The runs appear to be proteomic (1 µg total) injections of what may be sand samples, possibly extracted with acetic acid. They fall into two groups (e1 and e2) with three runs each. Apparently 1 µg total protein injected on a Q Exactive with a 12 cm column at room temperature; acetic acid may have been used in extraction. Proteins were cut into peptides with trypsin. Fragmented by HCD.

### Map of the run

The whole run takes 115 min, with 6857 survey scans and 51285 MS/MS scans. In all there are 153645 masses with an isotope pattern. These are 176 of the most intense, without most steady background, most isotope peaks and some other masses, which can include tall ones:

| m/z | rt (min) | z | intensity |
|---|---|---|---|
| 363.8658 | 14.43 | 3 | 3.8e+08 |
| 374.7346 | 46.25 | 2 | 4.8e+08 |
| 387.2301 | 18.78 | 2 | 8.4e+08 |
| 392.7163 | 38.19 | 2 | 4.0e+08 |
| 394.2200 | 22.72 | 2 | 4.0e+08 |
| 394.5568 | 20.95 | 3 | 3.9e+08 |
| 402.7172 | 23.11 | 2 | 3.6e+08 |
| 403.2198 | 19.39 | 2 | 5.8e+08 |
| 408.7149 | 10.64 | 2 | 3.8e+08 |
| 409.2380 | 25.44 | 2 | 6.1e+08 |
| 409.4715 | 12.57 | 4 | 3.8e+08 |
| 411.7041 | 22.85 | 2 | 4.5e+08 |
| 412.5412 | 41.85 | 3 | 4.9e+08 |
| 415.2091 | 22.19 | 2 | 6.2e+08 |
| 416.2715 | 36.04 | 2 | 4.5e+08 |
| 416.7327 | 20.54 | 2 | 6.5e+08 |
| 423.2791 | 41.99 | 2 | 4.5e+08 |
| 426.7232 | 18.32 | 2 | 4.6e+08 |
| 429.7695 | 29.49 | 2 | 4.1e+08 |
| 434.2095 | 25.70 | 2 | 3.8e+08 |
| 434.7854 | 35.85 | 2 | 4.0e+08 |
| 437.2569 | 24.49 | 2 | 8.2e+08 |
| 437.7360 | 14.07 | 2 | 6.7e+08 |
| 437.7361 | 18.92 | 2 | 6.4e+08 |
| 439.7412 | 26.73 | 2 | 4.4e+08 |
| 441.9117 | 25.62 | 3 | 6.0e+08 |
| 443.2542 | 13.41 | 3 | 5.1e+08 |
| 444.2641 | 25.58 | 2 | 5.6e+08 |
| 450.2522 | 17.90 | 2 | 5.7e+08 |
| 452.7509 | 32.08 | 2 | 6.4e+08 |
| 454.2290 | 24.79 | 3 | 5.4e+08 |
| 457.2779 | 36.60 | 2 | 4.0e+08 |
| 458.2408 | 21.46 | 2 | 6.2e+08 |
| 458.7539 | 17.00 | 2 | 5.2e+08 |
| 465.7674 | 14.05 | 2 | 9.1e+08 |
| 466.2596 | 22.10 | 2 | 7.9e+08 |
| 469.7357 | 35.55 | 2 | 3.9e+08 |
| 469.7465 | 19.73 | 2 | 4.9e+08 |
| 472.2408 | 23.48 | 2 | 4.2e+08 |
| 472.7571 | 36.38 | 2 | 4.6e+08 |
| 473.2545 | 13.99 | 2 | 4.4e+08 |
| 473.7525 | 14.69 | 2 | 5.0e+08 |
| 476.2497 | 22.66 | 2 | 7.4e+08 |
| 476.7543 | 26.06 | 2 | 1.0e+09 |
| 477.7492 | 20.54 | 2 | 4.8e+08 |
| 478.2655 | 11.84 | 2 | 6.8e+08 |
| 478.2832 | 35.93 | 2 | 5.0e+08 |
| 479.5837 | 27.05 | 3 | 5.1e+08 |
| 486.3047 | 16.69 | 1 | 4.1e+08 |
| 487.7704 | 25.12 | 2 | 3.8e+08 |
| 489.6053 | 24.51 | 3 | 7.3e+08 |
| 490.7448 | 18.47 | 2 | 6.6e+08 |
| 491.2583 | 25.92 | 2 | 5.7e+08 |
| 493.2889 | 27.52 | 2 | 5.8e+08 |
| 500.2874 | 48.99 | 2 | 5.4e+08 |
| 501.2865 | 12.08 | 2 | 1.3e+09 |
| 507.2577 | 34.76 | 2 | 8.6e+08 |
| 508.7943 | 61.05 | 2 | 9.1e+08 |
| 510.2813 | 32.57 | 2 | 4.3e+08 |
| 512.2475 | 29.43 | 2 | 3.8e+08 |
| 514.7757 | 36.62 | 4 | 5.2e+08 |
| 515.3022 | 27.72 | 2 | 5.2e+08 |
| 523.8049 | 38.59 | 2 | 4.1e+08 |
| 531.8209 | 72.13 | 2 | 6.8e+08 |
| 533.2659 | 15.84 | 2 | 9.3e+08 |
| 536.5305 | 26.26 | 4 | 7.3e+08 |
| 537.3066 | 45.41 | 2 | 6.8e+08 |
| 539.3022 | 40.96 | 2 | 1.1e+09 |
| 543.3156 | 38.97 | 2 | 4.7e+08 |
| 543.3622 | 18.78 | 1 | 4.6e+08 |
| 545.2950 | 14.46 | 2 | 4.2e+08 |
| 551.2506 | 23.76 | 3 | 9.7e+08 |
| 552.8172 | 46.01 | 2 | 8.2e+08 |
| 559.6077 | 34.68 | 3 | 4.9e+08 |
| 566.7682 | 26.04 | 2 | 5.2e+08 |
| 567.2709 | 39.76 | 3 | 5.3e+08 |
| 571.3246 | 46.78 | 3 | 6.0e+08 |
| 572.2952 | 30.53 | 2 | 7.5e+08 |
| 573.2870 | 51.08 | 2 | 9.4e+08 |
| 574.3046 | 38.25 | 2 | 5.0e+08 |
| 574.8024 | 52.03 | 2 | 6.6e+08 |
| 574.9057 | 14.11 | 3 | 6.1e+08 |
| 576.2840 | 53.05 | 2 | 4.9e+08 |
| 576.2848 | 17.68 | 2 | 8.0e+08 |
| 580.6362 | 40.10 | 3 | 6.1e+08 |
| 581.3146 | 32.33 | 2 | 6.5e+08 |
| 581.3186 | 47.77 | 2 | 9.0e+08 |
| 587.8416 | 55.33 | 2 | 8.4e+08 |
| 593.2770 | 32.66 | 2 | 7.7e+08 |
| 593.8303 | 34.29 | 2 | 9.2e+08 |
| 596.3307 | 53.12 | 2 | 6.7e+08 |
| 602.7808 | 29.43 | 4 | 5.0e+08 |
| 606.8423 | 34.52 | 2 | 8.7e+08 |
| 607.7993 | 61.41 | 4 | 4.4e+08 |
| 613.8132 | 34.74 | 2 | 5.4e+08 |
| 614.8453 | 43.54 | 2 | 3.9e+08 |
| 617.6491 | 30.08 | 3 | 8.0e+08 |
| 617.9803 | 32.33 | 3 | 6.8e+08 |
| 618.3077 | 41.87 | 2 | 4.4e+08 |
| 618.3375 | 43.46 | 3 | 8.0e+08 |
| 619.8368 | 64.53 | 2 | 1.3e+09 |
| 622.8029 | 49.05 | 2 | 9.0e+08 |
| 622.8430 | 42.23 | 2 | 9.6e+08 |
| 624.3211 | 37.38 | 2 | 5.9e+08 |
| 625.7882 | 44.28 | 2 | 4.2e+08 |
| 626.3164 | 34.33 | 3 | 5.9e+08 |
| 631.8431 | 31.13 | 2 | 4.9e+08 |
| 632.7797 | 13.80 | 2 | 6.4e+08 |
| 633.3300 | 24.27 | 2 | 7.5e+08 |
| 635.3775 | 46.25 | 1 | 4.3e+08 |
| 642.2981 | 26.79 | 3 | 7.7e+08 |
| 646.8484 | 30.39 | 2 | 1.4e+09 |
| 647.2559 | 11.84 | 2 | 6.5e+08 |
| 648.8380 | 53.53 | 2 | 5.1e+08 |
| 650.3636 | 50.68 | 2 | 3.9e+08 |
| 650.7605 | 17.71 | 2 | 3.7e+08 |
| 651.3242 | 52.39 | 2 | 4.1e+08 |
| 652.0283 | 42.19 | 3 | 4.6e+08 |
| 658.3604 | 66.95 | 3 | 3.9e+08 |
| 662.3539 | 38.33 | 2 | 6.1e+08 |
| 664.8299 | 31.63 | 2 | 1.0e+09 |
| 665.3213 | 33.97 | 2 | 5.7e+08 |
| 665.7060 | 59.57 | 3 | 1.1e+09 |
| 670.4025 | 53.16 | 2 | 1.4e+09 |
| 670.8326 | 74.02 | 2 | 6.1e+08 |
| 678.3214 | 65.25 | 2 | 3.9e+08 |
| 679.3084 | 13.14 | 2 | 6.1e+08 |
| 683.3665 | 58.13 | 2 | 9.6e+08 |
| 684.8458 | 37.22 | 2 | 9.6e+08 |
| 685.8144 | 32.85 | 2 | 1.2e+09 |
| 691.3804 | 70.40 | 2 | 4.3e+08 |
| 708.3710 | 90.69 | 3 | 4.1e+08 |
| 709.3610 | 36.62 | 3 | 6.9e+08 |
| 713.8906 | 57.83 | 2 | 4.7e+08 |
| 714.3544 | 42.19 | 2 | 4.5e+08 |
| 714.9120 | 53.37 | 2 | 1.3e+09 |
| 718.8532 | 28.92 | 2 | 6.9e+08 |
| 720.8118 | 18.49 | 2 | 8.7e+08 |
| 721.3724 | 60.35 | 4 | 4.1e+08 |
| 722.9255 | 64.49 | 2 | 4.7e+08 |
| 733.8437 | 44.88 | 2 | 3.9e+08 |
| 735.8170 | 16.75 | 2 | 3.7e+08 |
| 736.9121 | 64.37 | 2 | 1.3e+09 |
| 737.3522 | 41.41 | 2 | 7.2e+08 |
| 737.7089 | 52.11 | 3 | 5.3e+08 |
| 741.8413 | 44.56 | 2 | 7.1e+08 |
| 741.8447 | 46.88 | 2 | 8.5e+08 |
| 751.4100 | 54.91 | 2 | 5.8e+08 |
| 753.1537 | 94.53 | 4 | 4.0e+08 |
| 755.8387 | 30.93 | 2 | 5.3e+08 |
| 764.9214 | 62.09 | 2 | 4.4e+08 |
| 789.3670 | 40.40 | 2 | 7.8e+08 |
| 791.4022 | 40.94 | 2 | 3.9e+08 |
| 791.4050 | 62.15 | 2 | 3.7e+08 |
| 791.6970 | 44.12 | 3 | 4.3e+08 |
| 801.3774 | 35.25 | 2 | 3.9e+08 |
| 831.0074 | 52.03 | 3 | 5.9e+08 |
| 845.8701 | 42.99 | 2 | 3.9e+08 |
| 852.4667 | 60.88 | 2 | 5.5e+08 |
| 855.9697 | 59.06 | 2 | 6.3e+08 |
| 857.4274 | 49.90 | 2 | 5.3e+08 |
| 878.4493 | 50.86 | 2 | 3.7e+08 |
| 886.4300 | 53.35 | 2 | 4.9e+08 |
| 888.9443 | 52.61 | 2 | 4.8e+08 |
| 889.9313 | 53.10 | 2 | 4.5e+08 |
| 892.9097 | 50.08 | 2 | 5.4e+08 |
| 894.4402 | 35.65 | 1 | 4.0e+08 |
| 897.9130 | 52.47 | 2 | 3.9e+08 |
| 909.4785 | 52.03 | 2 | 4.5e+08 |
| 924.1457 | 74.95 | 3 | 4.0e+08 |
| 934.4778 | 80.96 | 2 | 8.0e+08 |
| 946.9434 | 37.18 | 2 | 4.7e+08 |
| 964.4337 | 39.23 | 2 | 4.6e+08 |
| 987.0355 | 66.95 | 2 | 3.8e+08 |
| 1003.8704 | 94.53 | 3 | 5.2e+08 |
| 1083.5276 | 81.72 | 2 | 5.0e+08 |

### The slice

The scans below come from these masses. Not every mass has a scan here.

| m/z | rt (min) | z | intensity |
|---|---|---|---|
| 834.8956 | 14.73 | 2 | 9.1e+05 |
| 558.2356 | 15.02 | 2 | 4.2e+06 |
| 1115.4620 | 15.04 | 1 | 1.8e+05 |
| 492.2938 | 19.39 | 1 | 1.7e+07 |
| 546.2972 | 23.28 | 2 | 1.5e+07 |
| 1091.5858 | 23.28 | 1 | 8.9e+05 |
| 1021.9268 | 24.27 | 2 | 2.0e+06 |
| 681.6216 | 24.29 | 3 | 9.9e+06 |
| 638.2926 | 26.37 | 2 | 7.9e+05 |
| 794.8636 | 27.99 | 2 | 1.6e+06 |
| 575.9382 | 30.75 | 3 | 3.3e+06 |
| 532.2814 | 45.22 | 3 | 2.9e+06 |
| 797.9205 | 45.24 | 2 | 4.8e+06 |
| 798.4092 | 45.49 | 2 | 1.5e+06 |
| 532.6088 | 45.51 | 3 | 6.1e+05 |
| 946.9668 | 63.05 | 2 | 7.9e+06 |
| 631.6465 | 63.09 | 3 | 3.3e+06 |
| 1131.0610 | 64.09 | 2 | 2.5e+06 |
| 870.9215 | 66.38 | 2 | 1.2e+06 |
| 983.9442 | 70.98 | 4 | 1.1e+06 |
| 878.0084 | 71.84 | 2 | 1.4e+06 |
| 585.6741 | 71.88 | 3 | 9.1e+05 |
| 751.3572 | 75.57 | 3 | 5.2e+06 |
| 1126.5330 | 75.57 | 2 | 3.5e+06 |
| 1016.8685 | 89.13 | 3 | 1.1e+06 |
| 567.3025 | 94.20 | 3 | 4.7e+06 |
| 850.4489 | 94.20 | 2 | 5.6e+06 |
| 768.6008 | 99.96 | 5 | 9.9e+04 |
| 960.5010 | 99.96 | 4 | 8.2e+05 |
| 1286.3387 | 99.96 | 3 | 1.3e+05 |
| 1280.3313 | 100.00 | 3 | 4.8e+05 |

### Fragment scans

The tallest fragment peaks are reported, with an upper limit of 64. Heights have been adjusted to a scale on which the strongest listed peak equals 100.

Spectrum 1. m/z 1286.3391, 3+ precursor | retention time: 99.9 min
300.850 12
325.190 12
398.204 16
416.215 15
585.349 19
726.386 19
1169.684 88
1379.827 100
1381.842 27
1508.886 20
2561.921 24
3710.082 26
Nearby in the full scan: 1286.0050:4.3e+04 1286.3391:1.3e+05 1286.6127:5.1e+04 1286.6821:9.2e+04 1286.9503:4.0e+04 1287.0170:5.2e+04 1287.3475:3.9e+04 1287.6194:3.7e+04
Explained peaks: y11 (1169.68), y11++ (585.35), y13 +PI (1379.83), b4 (416.22), b4-H2O (398.20), b7-H2O (726.39), internal-PVQ (325.19)
Matches:
#1 LSNTINTLLM[Oxidation]DLGLDDEEGTNAEPIPVQNVTASILK picked at isotope +2, about even

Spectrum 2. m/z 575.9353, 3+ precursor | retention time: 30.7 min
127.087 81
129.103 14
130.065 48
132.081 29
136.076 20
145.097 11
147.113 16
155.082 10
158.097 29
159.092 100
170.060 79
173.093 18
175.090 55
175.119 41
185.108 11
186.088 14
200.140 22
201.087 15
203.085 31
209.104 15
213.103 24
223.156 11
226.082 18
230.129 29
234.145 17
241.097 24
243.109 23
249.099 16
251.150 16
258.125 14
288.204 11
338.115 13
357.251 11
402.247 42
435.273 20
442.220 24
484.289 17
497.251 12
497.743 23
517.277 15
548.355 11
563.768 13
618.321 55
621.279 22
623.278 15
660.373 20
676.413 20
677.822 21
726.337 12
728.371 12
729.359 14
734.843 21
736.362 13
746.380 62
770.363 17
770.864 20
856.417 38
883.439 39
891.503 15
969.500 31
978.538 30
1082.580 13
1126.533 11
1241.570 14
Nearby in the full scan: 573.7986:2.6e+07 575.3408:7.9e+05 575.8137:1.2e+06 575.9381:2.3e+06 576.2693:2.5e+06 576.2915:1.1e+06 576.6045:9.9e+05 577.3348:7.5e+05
Explained peaks: y1 +R (175.12), y2 +L (288.20), y3 +N (402.25), y4 +D (517.28), y5 +T (618.32), y6 +Q (746.38), y7 +H (883.44), y7++ (442.22), y9 +DQ (1126.53), y9++ (563.77), y10 +D (1241.57), y10++ (621.28), y11++ +L (677.82), y12++ +N (734.84), y13++ +A (770.36), b2 +WA (258.13), y6-H2O (728.37), y6-NH3 (729.36), y8-H2O++ (497.25), y8-NH3++ (497.74), y12-NH3++ (726.34), a2 (230.13), Imm-W (159.09), y13++ iso1 (770.86)
Matches:
#1 WANLDDQHQTDNLR, almost certain
Likely also present: AMAENQLINEEHISK [z=3] - y1 (147.11), b2 (203.09), y2 (234.15), y4 (484.29), y7 (856.42), y8 (969.50), y9 (1082.58)

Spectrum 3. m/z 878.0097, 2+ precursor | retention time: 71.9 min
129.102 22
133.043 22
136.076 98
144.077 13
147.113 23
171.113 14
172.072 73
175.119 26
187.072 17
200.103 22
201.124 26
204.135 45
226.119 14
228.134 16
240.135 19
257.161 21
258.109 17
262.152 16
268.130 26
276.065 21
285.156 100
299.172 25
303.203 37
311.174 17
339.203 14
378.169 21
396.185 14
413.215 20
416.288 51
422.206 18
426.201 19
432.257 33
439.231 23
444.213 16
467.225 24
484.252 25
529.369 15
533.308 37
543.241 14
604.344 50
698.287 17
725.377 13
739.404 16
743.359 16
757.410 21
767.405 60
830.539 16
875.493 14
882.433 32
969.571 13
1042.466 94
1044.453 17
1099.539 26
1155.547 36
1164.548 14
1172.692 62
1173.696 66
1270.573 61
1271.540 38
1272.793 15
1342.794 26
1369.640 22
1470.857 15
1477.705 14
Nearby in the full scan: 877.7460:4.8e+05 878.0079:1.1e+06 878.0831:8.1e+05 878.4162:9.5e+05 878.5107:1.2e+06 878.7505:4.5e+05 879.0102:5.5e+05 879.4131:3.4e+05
Explained peaks: y1 +K (147.11), y2 +G (204.14), y3 +V (303.20), y4 +I (416.29), y5 +I (529.37), y8 +TSL (830.54), y12 (1172.69), y14 +AV (1342.79), y15 +Q (1470.86), b2 +NG (172.07), b3 +I (285.16), b4 +Q (413.22), b5 +A (484.25), y1-H2O (129.10), b3-NH3 (268.13), b4-NH3 (396.19), b5-NH3 (467.23), a2 (144.08), a3 (257.16), internal-AVG (228.13), internal-GIQ (299.17), y12 iso1 (1173.70)
Matches:
#1 NGIQAVGDGLTSLIIVGK, almost certain

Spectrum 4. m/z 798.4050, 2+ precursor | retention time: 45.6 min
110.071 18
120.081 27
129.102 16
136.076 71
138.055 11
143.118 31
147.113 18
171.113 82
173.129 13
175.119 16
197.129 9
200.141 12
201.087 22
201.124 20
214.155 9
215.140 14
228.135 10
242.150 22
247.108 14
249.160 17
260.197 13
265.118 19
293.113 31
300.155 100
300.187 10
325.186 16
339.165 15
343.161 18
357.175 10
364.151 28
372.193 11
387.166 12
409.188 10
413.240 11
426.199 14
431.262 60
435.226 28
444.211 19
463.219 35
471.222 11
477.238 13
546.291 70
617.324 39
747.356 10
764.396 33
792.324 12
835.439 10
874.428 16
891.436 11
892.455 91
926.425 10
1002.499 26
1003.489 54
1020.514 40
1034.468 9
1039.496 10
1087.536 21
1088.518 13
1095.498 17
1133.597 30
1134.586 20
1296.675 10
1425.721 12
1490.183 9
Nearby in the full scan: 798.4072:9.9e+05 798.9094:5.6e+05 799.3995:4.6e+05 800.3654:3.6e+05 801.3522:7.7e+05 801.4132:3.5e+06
Explained peaks: y1 +K (147.11), y2 +I (260.20), y4 +GN (431.26), y5 +N[Deamidated] (546.29), y6 +A (617.32), y7 +F (764.40), y8 +A (835.44), y9 +G (892.46), y10 +Q (1020.51), y11 +I (1133.60), y12 +Y (1296.68), y13 +E (1425.72), b2 +VA (171.11), b3 +E (300.16), b4 +Y (463.22), y1-H2O (129.10), y10-NH3 (1003.49), a2 (143.12), a4 (435.23), internal-NI-CO (200.14), internal-AE (201.09), internal-IQ-CO (214.16), internal-NI (228.14), internal-IQ (242.15), internal-EY-CO (265.12), internal-EY (293.11), internal-AEY (364.15), internal-AEYI (477.24), Imm-F (120.08), Imm-Y (136.08)
Matches:
#1 VAEYIQGAFAN[Deamidated]GNIK, almost certain

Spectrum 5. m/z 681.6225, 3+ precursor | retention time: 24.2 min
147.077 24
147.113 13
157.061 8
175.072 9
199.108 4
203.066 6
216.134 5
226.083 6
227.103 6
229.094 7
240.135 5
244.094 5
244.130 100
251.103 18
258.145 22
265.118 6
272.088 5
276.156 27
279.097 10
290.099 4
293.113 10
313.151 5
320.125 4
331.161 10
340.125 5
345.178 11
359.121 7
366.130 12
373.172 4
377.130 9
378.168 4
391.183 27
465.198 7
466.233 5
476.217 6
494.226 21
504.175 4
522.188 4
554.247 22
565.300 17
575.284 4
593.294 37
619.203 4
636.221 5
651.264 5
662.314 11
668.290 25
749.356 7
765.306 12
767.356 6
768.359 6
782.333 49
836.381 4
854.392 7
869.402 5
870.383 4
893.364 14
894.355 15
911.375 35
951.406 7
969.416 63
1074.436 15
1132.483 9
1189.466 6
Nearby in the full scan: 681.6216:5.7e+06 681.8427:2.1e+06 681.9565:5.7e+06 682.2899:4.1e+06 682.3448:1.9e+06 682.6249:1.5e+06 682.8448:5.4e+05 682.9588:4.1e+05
Explained peaks: y1 +K (147.11), y2 +E (276.16), y3 +D (391.18), y4 +Y (554.25), y5 +N (668.29), y6 +N (782.33), y7 +E (911.38), y8 +Y (1074.44), y9 +D (1189.47), b2 +KS (216.13), b3 +D (331.16), b4 +Y (494.23), b5 +V (593.29), b7 +SS (767.36), b8 +S (854.39), b9 +D (969.42), b10 +Y (1132.48), y2-H2O (258.15), y3-H2O (373.17), y5-NH3 (651.26), y6-NH3 (765.31), y7-H2O (893.36), y7-NH3 (894.36), b2-NH3 (199.11), b3-H2O (313.15), b4-H2O (476.22), b5-H2O (575.28), b6-H2O (662.31), b8-H2O (836.38), b9-H2O (951.41), a4 (466.23), a5 (565.30), internal-SS-CO (147.08), internal-SS-H2O (157.06), internal-SS (175.07), internal-SD (203.07), internal-EN-H2O (226.08), internal-NN (229.09), internal-EN (244.09), internal-DY-CO (251.10), internal-YE-CO (265.12), internal-SSD-H2O (272.09), internal-DY (279.10), internal-SSD (290.10), internal-YE (293.11), internal-SDY (366.13), internal-SSSD (377.13), internal-DYV (378.17), internal-SDYV (465.20)
Matches:
#1 KSDYVSSSDYENNYDEK, almost certain

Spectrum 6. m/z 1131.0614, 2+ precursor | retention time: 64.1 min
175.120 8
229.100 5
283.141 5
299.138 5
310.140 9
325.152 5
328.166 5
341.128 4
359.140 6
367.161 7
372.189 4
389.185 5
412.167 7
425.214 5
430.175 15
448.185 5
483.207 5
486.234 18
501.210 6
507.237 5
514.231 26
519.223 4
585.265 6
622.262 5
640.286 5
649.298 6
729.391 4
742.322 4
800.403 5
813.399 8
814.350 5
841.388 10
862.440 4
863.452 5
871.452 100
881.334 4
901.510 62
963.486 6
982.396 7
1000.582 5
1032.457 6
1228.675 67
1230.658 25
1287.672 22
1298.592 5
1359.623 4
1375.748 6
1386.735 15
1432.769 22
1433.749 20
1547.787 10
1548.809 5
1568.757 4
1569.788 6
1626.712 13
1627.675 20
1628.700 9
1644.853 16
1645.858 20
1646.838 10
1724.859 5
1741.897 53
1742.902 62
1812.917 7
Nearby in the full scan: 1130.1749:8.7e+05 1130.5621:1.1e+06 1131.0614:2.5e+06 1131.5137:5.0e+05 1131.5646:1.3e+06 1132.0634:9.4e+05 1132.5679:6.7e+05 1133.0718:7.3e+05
Explained peaks: y1 +R (175.12), y9 (901.51), y10 +V (1000.58), y12 +PM (1228.68), y13 +F (1375.75), y14 +G (1432.77), y15 +D (1547.79), y16 +P (1644.85), y17 +P (1741.90), y17++ (871.45), y18 +A (1812.92), b5 (448.19), b6 +A (519.22), b11 (1032.46), b14 +PMV (1359.62), y17-NH3 (1724.86), y17-H2O++ (862.44), y19-H2O++ (963.49), b4-H2O (299.14), b5-H2O (430.18), b6-H2O (501.21), internal-PM (229.10), internal-PPD (310.14), internal-PPDG (367.16), internal-PPDGF (514.23), y16 iso1 (1645.86), y17 iso1 (1742.90)
Matches:
#1 ASASMAPPDGFPMVPSASSALIR picked at isotope +1, highly likely

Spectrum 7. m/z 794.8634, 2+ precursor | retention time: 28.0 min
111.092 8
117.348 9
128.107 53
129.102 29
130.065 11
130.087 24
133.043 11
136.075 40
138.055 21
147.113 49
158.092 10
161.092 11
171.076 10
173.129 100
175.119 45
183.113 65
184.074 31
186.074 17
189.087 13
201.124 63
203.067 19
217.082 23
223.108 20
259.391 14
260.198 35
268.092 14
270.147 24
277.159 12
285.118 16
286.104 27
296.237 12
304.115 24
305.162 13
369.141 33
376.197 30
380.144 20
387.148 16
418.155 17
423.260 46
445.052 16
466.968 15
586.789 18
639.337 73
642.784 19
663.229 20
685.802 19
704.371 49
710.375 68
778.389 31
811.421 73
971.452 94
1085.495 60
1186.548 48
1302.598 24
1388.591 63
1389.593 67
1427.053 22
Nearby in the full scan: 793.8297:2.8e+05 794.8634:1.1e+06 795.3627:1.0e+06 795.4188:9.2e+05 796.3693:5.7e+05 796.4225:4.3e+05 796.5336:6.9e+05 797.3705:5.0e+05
Explained peaks: y1 +K (147.11), y2 +L (260.20), y3 +Y (423.26), y5 +SE (639.34), y6 +A (710.38), y7 +T (811.42), y8 +C[Carbamidomethyl] (971.45), y9 +N (1085.50), y10 +T (1186.55), y12 +SD (1388.59), b2 +VT (201.12), y1-H2O (129.10), y1-NH3 (130.09), y11-NH3++ (642.78), y12-H2O++ (685.80), b2-H2O (183.11), b3-H2O (270.15), a2 (173.13), internal-TS-CO (161.09), internal-TS-H2O (171.08), internal-TS (189.09), internal-SD (203.07), internal-DT (217.08), internal-TSD-H2O (286.10), internal-TSD (304.12), internal-SEY (380.14), internal-SDTN (418.16), Imm-C(cam) (133.04), Imm-Y (136.08), y12 iso1 (1389.59)
Matches:
#1 VTSDTNC[Carbamidomethyl]TASEYLK, almost certain

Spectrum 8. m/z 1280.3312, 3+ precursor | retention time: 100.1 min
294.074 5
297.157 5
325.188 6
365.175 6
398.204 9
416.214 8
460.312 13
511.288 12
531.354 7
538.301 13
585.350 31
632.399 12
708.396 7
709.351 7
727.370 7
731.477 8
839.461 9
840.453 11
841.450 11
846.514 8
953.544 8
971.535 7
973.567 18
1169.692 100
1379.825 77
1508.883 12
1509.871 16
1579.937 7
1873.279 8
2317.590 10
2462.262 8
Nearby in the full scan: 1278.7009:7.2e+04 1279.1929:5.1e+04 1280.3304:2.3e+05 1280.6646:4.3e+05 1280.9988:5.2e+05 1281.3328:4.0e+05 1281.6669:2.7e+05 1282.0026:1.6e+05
Explained peaks: y4 (460.31), y5 +A (531.35), y6 +T (632.40), y7 +V (731.48), y9 +QN (973.57), y11 +PV (1169.69), y11++ (585.35), y13 +PI (1379.83), y14 +E (1508.88), b4 (416.21), b3-H2O (297.16), b4-H2O (398.20), b5-H2O (511.29), b7-NH3 (727.37), b8-H2O (839.46), b8-NH3 (840.45), b9-NH3 (953.54), internal-PVQ (325.19), internal-PVQNV (538.30), b8-NH3 iso1 (841.45)
Matches:
#1 LSNTINTLLMDLGLDDEEGTNAEPIPVQNVTASILK, highly likely

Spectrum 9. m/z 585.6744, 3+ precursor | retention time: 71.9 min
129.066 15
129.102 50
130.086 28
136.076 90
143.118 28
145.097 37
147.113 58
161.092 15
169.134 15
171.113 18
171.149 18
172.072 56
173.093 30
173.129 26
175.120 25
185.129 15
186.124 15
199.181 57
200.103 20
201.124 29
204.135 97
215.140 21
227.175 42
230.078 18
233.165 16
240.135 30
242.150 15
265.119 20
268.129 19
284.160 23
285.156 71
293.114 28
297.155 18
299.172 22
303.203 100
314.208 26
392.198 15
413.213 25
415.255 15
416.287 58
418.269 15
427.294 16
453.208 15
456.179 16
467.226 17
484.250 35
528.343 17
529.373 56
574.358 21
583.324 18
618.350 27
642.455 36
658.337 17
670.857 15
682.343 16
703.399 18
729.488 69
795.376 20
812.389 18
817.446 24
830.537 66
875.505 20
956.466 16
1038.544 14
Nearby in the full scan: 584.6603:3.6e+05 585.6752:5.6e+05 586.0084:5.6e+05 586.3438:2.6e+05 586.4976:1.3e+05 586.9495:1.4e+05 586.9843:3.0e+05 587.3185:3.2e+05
Same neutral mass as scan 3, at another charge and at about the same time. Shared peaks include scan 3's b4, b5, y1, y2, y3, y4, y5 and y8.
Explained peaks: y1 +K (147.11), y2 +G (204.14), y3 +V (303.20), y4 +I (416.29), y5 +I (529.37), y6 +L (642.46), y7 +S (729.49), y8 +T (830.54), b2 +NG (172.07), b3 +I (285.16), b4 +Q (413.21), b5 +A (484.25), b6 +V (583.32), b9 +GDG (812.39), y1-H2O (129.10), y1-NH3 (130.09), y2-H2O (186.12), b3-NH3 (268.13), b5-NH3 (467.23), internal-GI-CO (143.12), internal-GI (171.11), internal-SL-CO (173.13), internal-LI-CO (199.18), internal-QA (200.10), internal-SL (201.12), internal-LT (215.14), internal-LI (227.18), internal-GDG (230.08), internal-IQ (242.15), internal-GIQ (299.17), internal-SLI (314.21), internal-LTSL (415.26), internal-SLII (427.29)
Matches:
#1 NGIQAVGDGLTSLIIVGK, almost certain

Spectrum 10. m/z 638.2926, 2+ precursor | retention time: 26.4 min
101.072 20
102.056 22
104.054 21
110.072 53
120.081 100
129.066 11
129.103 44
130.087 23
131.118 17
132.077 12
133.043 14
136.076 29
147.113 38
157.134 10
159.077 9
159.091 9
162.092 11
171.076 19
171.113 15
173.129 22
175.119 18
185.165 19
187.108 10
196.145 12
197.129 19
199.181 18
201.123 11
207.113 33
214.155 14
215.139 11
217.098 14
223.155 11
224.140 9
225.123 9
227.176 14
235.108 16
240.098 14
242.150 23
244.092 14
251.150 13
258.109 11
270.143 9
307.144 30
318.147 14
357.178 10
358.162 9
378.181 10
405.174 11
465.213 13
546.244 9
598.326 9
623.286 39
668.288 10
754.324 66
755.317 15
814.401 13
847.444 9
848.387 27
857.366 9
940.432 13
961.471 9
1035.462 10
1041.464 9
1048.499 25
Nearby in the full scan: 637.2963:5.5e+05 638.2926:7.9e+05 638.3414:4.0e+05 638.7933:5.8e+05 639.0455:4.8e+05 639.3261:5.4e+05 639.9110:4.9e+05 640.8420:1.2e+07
Explained peaks: y1 +K (147.11), y2 +C[Carbamidomethyl] (307.14), y3 +A (378.18), y4 +S (465.21), y6 +GT (623.29), y7 +M (754.32), y9 +SV (940.43), y10 +T (1041.46), b2 +FS (235.11), y1-H2O (129.10), y1-NH3 (130.09), b2-H2O (217.10), b3-H2O (318.15), b4-H2O (405.17), a2 (207.11), Imm-M (104.05), Imm-F (120.08), Imm-C(cam) (133.04)
Matches:
#1 FSTSVMGTSAC[Carbamidomethyl]K, almost certain

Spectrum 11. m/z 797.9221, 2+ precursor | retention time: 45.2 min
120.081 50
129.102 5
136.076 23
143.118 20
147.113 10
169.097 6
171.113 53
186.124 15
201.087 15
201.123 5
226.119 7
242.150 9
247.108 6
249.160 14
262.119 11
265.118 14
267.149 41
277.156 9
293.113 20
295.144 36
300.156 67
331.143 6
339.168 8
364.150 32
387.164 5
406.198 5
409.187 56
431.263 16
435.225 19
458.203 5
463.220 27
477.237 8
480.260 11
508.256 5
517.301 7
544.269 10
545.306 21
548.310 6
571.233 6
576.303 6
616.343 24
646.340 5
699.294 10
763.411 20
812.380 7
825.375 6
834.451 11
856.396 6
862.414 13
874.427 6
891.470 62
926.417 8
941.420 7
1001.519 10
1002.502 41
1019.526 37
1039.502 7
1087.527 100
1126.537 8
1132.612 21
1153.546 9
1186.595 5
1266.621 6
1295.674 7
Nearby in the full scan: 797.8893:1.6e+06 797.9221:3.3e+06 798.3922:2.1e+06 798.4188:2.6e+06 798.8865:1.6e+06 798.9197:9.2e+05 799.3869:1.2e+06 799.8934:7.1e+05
Relative to scan 4, this peptide measures about 0.97 Da lighter. Shared peaks include scan 4's b2, b3, b4, y1 and y4. Shifted by that mass: scan 4's y9 to 891.47, y10 to 1019.53, y11 to 1132.61.
Explained peaks: y1 +K (147.11), y4 +GNI (431.26), y5 +N (545.31), y6 +A (616.34), y7 +F (763.41), y8 +A (834.45), y9 +G (891.47), y10 +Q (1019.53), y11 +I (1132.61), y12 +Y (1295.67), b2 +VA (171.11), b3 +E (300.16), b4 +Y (463.22), b5 +I (576.30), y1-H2O (129.10), y10-NH3 (1002.50), a2 (143.12), a4 (435.23), a5 (548.31), internal-AE (201.09), internal-IQ (242.15), internal-YI-CO (249.16), internal-EY-CO (265.12), internal-YI (277.16), internal-EY (293.11), internal-AEY (364.15), internal-EYI (406.20), internal-AEYI (477.24), Imm-F (120.08), Imm-Y (136.08)
Matches:
#1 VAEYIQGAFANGNIK, highly likely
Likely also present: FFNVPQSEEQLEK [z=2] - b2 (295.14), b3 (409.19), b4 (508.26), y4 (517.30), y5 (646.34), y7 (862.41), y9 (1087.53), y10 (1186.60)

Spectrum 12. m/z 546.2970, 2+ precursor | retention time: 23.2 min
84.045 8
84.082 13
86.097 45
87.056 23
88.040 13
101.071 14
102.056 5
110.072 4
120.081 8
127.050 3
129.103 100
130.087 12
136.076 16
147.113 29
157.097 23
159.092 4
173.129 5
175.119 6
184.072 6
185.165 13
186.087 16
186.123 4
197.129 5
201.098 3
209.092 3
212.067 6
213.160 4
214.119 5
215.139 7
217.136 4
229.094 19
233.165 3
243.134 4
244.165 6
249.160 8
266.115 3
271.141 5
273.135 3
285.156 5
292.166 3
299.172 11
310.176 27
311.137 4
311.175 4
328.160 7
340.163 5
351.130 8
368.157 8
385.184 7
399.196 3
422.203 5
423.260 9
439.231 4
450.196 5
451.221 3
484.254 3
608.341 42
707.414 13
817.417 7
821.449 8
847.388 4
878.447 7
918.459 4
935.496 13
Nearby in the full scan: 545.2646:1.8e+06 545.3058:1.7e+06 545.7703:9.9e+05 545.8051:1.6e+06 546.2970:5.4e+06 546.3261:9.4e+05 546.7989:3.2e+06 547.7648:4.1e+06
Explained peaks: y1 +K (147.11), y2 +Y (310.18), y3 +I (423.26), y5 +GQ (608.34), y6 +V (707.41), y7 +N (821.45), y8 +N (935.50), b2 +GV (157.10), b3 +N (271.14), b4 +N (385.18), b5 +V (484.25), y1-NH3 (130.09), y2-H2O (292.17), b4-NH3 (368.16), a2 (129.10), internal-GQ (186.09), internal-VN-CO (186.12), internal-NN-CO (201.10), internal-VN (214.12), internal-NN (229.09), internal-VGQ (285.16), internal-GQI (299.17), internal-VNN (328.16), internal-NVGQ (399.20), Imm-Q-NH3 (84.05), Imm-K-NH3 (84.08), Imm-L/I (86.10), Imm-N (87.06), Imm-Q (101.07), Imm-Y (136.08)
Matches:
#1 GVNNVGQIYK, almost certain

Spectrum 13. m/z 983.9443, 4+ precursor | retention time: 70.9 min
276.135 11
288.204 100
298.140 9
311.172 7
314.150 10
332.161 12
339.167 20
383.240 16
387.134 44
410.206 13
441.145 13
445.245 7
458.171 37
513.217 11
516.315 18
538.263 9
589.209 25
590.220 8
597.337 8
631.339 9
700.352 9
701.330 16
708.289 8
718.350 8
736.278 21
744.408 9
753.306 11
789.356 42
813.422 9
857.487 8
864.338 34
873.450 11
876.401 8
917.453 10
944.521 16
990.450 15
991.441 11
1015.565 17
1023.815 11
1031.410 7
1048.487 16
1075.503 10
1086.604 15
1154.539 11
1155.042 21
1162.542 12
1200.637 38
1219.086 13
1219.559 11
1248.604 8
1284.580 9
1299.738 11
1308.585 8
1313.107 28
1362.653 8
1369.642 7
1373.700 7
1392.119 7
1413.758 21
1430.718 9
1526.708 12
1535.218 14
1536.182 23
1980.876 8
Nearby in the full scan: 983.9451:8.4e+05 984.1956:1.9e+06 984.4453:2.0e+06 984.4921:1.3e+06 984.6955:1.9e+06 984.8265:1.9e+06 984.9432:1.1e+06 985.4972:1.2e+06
Explained peaks: y2 +IR (288.20), y4 +ID (516.32), y8 (1048.49), y10 +SI (1248.60), y11 +N (1362.65), y13+++ +SY (538.26), y16++ +HET (990.45), y18++ +GI (1075.50), y20++ +SA (1154.54), y22++ +ME (1284.58), y23++ +G (1313.11), y24++ +L (1369.64), y26+++ +SF (991.44), y27++ +P (1535.22), y27+++ (1023.82), b3 +C[Carbamidomethyl]PE (387.13), b4 +A (458.17), b5 +M (589.21), b6 +F (736.28), b7 +Q (864.34), b11 (1308.59), y27-NH3++ (1526.71), b9-NH3 (1031.41), a6 (708.29), internal-FQ (276.14), internal-PEA (298.14), internal-PSF-H2O (314.15), internal-PSF (332.16), internal-PSFL (445.25), y20++ iso1 (1155.04)
Matches:
#1 C[Carbamidomethyl]PEAMFQPSFLGMESAGIHETSYNSIM[Oxidation]KC[Carbamidomethyl]D[Dehydrated]IDIR, more likely than not
#2 C[Carbamidomethyl]PEAMFQPSFLGMESAGIHETSYNS[Dehydrated]IM[Oxidation]KC[Carbamidomethyl]DIDIR, less likely

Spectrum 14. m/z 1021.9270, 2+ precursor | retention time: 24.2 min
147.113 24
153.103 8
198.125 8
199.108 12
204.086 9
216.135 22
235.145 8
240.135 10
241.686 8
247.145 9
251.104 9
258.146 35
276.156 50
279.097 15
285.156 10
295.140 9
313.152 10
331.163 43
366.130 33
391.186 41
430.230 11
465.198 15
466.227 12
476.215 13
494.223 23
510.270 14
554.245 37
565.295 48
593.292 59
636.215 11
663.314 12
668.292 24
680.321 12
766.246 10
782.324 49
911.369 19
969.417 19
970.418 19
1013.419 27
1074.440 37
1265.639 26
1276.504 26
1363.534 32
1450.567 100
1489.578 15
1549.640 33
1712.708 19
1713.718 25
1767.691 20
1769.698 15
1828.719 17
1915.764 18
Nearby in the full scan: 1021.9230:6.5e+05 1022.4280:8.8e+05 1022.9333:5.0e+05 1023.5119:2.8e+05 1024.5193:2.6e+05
The same neutral mass as scan 5, at another charge and at about the same time. The peaks in common include that scan's y1, y2, y3, y4, y5, y6, y7 and y8.
Explained peaks: y1 +K (147.11), y2 +E (276.16), y3 +D (391.19), y4 +Y (554.25), y5 +N (668.29), y6 +N (782.32), y7 +E (911.37), y8 +Y (1074.44), y10 +SD (1276.50), y11 +S (1363.53), y12 +S (1450.57), y13 +V (1549.64), y14 +Y (1712.71), b2 +KS (216.14), b3 +D (331.16), b4 +Y (494.22), b5 +V (593.29), b6 +S (680.32), b9 +SSD (969.42), b13 (1489.58), b15 +YD (1767.69), y2-H2O (258.15), b2-H2O (198.13), b2-NH3 (199.11), b3-H2O (313.15), b4-H2O (476.22), a4 (466.23), a5 (565.30), prec-NH3++ (1013.42), internal-DY-CO (251.10), internal-DY (279.10), internal-SDY (366.13), internal-SDYV (465.20), b9 iso1 (970.42), y14 iso1 (1713.72)
Matches:
#1 KSDYVSSSDYENNYDEK, almost certain

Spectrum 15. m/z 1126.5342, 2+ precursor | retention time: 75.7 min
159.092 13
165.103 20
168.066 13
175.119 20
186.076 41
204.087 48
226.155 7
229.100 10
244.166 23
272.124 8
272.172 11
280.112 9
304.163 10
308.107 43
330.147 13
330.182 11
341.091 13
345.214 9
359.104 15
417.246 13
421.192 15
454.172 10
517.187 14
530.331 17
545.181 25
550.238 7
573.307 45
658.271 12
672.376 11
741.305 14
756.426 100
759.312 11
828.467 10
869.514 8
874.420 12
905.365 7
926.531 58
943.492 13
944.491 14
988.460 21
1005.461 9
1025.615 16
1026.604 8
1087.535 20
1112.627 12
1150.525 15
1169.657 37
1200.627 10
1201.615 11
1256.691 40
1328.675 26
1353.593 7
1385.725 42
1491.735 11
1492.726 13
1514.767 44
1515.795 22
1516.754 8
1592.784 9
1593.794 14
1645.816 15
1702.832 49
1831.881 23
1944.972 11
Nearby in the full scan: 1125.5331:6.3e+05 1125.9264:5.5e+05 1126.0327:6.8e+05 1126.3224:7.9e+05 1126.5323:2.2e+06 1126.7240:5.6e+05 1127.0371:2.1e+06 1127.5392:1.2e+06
Explained peaks: y1 +R (175.12), y2 +E (304.16), y3 +L (417.25), y4 +L (530.33), y6 +PE (756.43), y7 +L (869.51), y8 +G (926.53), y10 +SV (1112.63), y11 +G (1169.66), y12 +S (1256.69), y13 +E (1385.73), y14 +E (1514.77), y15 +M (1645.82), y16 +G (1702.83), y17 +E (1831.88), y18 +L (1944.97), b2 +FC[Carbamidomethyl] (308.11), b3 +L (421.19), b4 +E (550.24), a2 (280.11)
Matches:
#1 FC[Carbamidomethyl]LEGMEESGSVGLPELLER, almost certain

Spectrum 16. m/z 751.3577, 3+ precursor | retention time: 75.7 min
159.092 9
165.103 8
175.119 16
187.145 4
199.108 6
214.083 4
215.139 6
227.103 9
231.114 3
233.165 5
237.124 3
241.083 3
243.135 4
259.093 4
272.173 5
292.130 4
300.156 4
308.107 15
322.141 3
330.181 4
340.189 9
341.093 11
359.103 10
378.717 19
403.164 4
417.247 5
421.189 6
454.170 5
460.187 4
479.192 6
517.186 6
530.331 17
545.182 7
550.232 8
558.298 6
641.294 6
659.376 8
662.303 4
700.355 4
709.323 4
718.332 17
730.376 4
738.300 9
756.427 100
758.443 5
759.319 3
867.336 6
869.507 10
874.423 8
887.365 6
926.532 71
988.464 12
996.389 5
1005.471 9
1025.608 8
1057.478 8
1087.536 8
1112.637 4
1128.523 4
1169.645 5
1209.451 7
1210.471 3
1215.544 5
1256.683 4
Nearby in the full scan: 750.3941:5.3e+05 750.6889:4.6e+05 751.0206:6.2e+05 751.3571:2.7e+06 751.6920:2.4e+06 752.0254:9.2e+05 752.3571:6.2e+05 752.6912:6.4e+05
The same neutral mass as scan 15, at another charge and at about the same time. Recurring here: scan 15's y3, y4, y6, y7, y8, y10, y11 and y12.
Explained peaks: y1 +R (175.12), y3 +LE (417.25), y4 +L (530.33), y5 +E (659.38), y6 +P (756.43), y6++ (378.72), y7 +L (869.51), y8 +G (926.53), y9 +V (1025.61), y10 +S (1112.64), y11 +G (1169.65), y12 +S (1256.68), b2 +FC[Carbamidomethyl] (308.11), b3 +L (421.19), b4 +E (550.23), b6 +GM (738.30), b7 +E (867.34), b8 +E (996.39), b11-H2O (1209.45), internal-PE-CO (199.11), internal-LE-CO (215.14), internal-PE (227.10), internal-EE-H2O (241.08), internal-LE (243.14), internal-EE (259.09), internal-LEG (300.16), internal-LPE (340.19), internal-C[Carbamidomethyl]LE (403.16), internal-C[Carbamidomethyl]LEG (460.19)
Matches:
#1 FC[Carbamidomethyl]LEGMEESGSVGLPELLER, almost certain

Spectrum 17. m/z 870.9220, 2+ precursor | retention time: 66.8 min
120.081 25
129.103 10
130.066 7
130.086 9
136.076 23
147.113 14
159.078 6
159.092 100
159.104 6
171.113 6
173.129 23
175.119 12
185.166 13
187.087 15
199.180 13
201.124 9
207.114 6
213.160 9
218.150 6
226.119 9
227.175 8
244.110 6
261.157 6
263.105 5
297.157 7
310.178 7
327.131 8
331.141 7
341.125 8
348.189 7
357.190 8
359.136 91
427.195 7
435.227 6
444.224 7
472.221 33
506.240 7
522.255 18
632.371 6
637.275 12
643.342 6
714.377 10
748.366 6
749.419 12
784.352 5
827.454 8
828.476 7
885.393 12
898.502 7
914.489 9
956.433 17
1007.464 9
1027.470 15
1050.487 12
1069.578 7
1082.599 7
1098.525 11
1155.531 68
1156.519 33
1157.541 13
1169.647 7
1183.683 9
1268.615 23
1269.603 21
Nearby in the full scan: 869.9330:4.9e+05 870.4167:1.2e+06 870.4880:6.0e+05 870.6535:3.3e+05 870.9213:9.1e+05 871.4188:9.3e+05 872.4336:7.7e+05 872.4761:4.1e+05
Explained peaks: none
Matches: not identified

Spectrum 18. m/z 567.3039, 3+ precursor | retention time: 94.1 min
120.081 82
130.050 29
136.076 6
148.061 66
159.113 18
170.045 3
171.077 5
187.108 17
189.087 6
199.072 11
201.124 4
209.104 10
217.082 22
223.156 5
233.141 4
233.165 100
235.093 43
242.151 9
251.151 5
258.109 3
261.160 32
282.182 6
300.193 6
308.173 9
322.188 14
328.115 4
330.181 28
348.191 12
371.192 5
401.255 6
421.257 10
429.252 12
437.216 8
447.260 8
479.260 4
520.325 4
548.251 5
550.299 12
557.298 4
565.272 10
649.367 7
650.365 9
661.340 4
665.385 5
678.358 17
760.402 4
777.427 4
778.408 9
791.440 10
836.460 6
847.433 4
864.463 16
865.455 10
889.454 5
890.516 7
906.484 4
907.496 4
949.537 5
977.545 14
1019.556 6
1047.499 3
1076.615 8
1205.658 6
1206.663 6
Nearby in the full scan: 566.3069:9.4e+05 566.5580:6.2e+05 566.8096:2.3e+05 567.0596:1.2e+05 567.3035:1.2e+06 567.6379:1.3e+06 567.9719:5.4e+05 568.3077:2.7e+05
Explained peaks: y1 +E (148.06), y2 +S (235.09), b2 +FI (261.16), b3 +S (348.19), b4 +V (447.26), y1-H2O (130.05), y2-H2O (217.08), b3-H2O (330.18), b4-H2O (429.25), a2 (233.17), internal-SV-CO (159.11), internal-SV (187.11), internal-IS (201.12), internal-AH (209.10), internal-HI-CO (223.16), internal-LQ (242.15), internal-HI (251.15), internal-QE (258.11), internal-ISV-H2O (282.18), internal-ISV (300.19), internal-VAH (308.17), internal-AHI (322.19), internal-LQE (371.19), internal-VAHI (421.26), internal-EVAH (437.22), internal-HIVE (479.26), Imm-F (120.08)
Matches:
#1 FISVLQEVAHIVESE, highly likely

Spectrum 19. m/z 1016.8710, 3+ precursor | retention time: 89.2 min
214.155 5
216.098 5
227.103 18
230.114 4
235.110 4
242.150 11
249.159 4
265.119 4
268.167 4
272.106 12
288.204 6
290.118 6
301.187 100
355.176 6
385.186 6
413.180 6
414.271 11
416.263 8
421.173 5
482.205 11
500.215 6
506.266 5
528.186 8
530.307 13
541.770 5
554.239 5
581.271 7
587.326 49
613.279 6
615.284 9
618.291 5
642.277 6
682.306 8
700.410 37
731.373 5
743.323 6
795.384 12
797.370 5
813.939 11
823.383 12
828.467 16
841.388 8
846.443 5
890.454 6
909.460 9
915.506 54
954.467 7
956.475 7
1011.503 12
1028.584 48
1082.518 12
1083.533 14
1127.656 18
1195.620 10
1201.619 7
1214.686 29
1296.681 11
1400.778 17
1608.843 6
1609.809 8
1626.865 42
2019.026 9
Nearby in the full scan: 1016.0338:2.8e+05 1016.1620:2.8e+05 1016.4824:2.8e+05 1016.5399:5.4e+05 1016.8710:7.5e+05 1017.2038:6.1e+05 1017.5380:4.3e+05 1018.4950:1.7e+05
Explained peaks: none
Matches: none found

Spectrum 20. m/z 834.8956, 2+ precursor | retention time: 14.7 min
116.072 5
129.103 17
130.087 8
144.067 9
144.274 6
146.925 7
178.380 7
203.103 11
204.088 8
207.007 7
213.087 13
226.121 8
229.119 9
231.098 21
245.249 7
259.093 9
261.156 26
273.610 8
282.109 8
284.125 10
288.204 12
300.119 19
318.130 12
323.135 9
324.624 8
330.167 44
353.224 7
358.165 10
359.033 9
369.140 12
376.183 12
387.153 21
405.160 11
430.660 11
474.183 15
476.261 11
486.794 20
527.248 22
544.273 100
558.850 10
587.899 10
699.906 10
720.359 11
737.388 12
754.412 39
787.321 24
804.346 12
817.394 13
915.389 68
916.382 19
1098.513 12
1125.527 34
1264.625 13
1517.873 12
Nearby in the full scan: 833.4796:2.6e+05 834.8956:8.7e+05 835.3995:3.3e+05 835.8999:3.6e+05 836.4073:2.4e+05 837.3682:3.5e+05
Explained peaks: y2 +NK (261.16), y3 +D (376.18), y5 +PA (544.27), y7 +PL (754.41), y12 (1264.63), b1 +[Acetyl]-T (144.07), b2 +S (231.10), b3 +S (318.13), b4 +S (405.16), b8 (787.32), b9 +Q (915.39), b11 +PL (1125.53), y1-H2O (129.10), y1-NH3 (130.09), y5-NH3 (527.25), y7-NH3 (737.39), b2-H2O (213.09), b3-H2O (300.12), b4-H2O (387.15), b5-H2O (474.18), a1 (116.07), a2 (203.10), internal-QP (226.12), internal-PAD (284.13), internal-HQPL (476.26)
Matches:
#1 [Acetyl]-TSSSSSAHQPLPADNK, almost certain

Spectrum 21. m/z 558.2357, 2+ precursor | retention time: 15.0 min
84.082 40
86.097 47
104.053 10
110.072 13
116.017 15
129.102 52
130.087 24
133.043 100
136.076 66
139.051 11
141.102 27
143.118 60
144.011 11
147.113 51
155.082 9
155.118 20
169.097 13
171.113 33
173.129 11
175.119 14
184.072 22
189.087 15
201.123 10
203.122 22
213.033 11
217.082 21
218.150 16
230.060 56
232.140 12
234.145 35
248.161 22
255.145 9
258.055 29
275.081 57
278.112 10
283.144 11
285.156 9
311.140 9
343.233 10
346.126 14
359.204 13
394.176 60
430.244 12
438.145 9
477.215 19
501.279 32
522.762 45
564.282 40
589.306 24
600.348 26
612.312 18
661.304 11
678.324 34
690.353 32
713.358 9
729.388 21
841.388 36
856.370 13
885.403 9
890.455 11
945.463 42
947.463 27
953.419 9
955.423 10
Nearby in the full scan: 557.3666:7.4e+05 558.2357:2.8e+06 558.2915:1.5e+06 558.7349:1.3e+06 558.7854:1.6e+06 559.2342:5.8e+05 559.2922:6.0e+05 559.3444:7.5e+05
Explained peaks: y1 +K (147.11), y2 +S (234.15), y3 +C[Carbamidomethyl] (394.18), y5 +GL (564.28), y6 +N (678.32), y7 +Y (841.39), y8 +N (955.42), b2 +C[Carbamidomethyl]N (275.08), b3 +Y (438.15), y1-H2O (129.10), y1-NH3 (130.09), y6-NH3 (661.30), b2-NH3 (258.06), a1 (133.04), internal-NGL (285.16), Imm-K-NH3 (84.08), Imm-L/I (86.10), Imm-Y (136.08)
Matches:
#1 C[Carbamidomethyl]NYNGLC[Carbamidomethyl]SK, almost certain
Likely also present: AVSEEVAASPR [z=2] - b2 (171.11), y1 (175.12), y3 (359.20), y4 (430.24), y5 (501.28), y6 (600.35), y7 (729.39), y9 (945.46)

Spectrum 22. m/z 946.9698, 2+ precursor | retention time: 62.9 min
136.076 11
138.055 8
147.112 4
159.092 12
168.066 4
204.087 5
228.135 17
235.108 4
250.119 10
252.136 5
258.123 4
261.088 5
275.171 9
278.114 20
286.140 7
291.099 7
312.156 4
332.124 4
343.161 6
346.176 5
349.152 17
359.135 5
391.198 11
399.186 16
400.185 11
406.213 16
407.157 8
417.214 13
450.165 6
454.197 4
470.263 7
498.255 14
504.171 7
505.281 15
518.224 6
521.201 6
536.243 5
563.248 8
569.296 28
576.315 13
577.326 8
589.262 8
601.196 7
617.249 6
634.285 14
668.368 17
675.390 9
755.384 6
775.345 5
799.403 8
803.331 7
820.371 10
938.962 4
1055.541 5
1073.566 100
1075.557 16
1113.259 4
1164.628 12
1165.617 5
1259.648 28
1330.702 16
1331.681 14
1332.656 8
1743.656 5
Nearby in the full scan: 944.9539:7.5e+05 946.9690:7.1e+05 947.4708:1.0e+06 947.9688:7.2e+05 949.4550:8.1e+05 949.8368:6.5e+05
Explained peaks: y1 +K (147.11), y3 +GA (275.17), y4 +M (406.21), y5 +V (505.28), y6 +A (576.32), y7 +V (675.39), y11 (1073.57), y12 +W (1259.65), y13 +A (1330.70), b3 +GDI (286.14), b4 +N (400.19), b5 +Y (563.25), b6 +A (634.29), b7 +W (820.37), y11-H2O (1055.54), b6-NH3 (617.25), b7-NH3 (803.33), internal-IN (228.14), internal-YA (235.11), internal-NY-CO (250.12), internal-AW (258.12), internal-NY (278.11), internal-DIN (343.16), internal-NYA (349.15), internal-INY (391.20), internal-PTAE (399.19), internal-PTAEV (498.26), internal-PTAEVA (569.30), Imm-Y (136.08), Imm-W (159.09)
Matches:
#1 GDINYAWPTAEVAVMGAK, almost certain

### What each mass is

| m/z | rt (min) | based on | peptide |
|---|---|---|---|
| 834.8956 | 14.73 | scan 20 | [Acetyl]-TSSSSSAHQPLPADNK |
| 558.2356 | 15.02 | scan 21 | C[Carbamidomethyl]NYNGLC[Carbamidomethyl]SK |
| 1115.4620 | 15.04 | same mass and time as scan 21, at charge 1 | C[Carbamidomethyl]NYNGLC[Carbamidomethyl]SK |
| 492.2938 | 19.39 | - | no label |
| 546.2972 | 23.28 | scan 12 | GVNNVGQIYK |
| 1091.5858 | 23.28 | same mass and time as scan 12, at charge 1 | GVNNVGQIYK |
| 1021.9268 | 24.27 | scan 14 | KSDYVSSSDYENNYDEK |
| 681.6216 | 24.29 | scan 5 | KSDYVSSSDYENNYDEK |
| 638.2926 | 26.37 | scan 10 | FSTSVMGTSAC[Carbamidomethyl]K |
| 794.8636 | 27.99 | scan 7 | VTSDTNC[Carbamidomethyl]TASEYLK |
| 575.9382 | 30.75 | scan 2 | WANLDDQHQTDNLR |
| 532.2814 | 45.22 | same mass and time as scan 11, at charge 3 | VAEYIQGAFANGNIK |
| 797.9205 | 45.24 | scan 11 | VAEYIQGAFANGNIK |
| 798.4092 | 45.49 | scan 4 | VAEYIQGAFAN[Deamidated]GNIK |
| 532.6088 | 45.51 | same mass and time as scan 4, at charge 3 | VAEYIQGAFAN[Deamidated]GNIK |
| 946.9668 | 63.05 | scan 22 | GDINYAWPTAEVAVMGAK |
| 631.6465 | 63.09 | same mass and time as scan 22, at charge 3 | GDINYAWPTAEVAVMGAK |
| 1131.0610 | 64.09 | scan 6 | ASASMAPPDGFPMVPSASSALIR picked at isotope +1 |
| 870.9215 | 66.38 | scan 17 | no label |
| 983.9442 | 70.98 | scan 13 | C[Carbamidomethyl]PEAMFQPSFLGMESAGIHETSYNSIM[Oxidation]KC[Carbamidomethyl]D[Dehydrated]IDIR (uncertain) |
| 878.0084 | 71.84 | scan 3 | NGIQAVGDGLTSLIIVGK |
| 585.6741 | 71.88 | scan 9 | NGIQAVGDGLTSLIIVGK |
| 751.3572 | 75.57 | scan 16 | FC[Carbamidomethyl]LEGMEESGSVGLPELLER |
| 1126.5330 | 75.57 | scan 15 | FC[Carbamidomethyl]LEGMEESGSVGLPELLER |
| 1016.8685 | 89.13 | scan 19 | no label |
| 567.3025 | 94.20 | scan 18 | FISVLQEVAHIVESE |
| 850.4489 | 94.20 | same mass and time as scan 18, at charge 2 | FISVLQEVAHIVESE |
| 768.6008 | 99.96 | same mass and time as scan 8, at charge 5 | LSNTINTLLMDLGLDDEEGTNAEPIPVQNVTASILK |
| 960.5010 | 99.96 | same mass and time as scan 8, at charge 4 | LSNTINTLLMDLGLDDEEGTNAEPIPVQNVTASILK |
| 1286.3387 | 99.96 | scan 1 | LSNTINTLLM[Oxidation]DLGLDDEEGTNAEPIPVQNVTASILK picked at isotope +2 (uncertain) |
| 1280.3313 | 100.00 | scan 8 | LSNTINTLLMDLGLDDEEGTNAEPIPVQNVTASILK |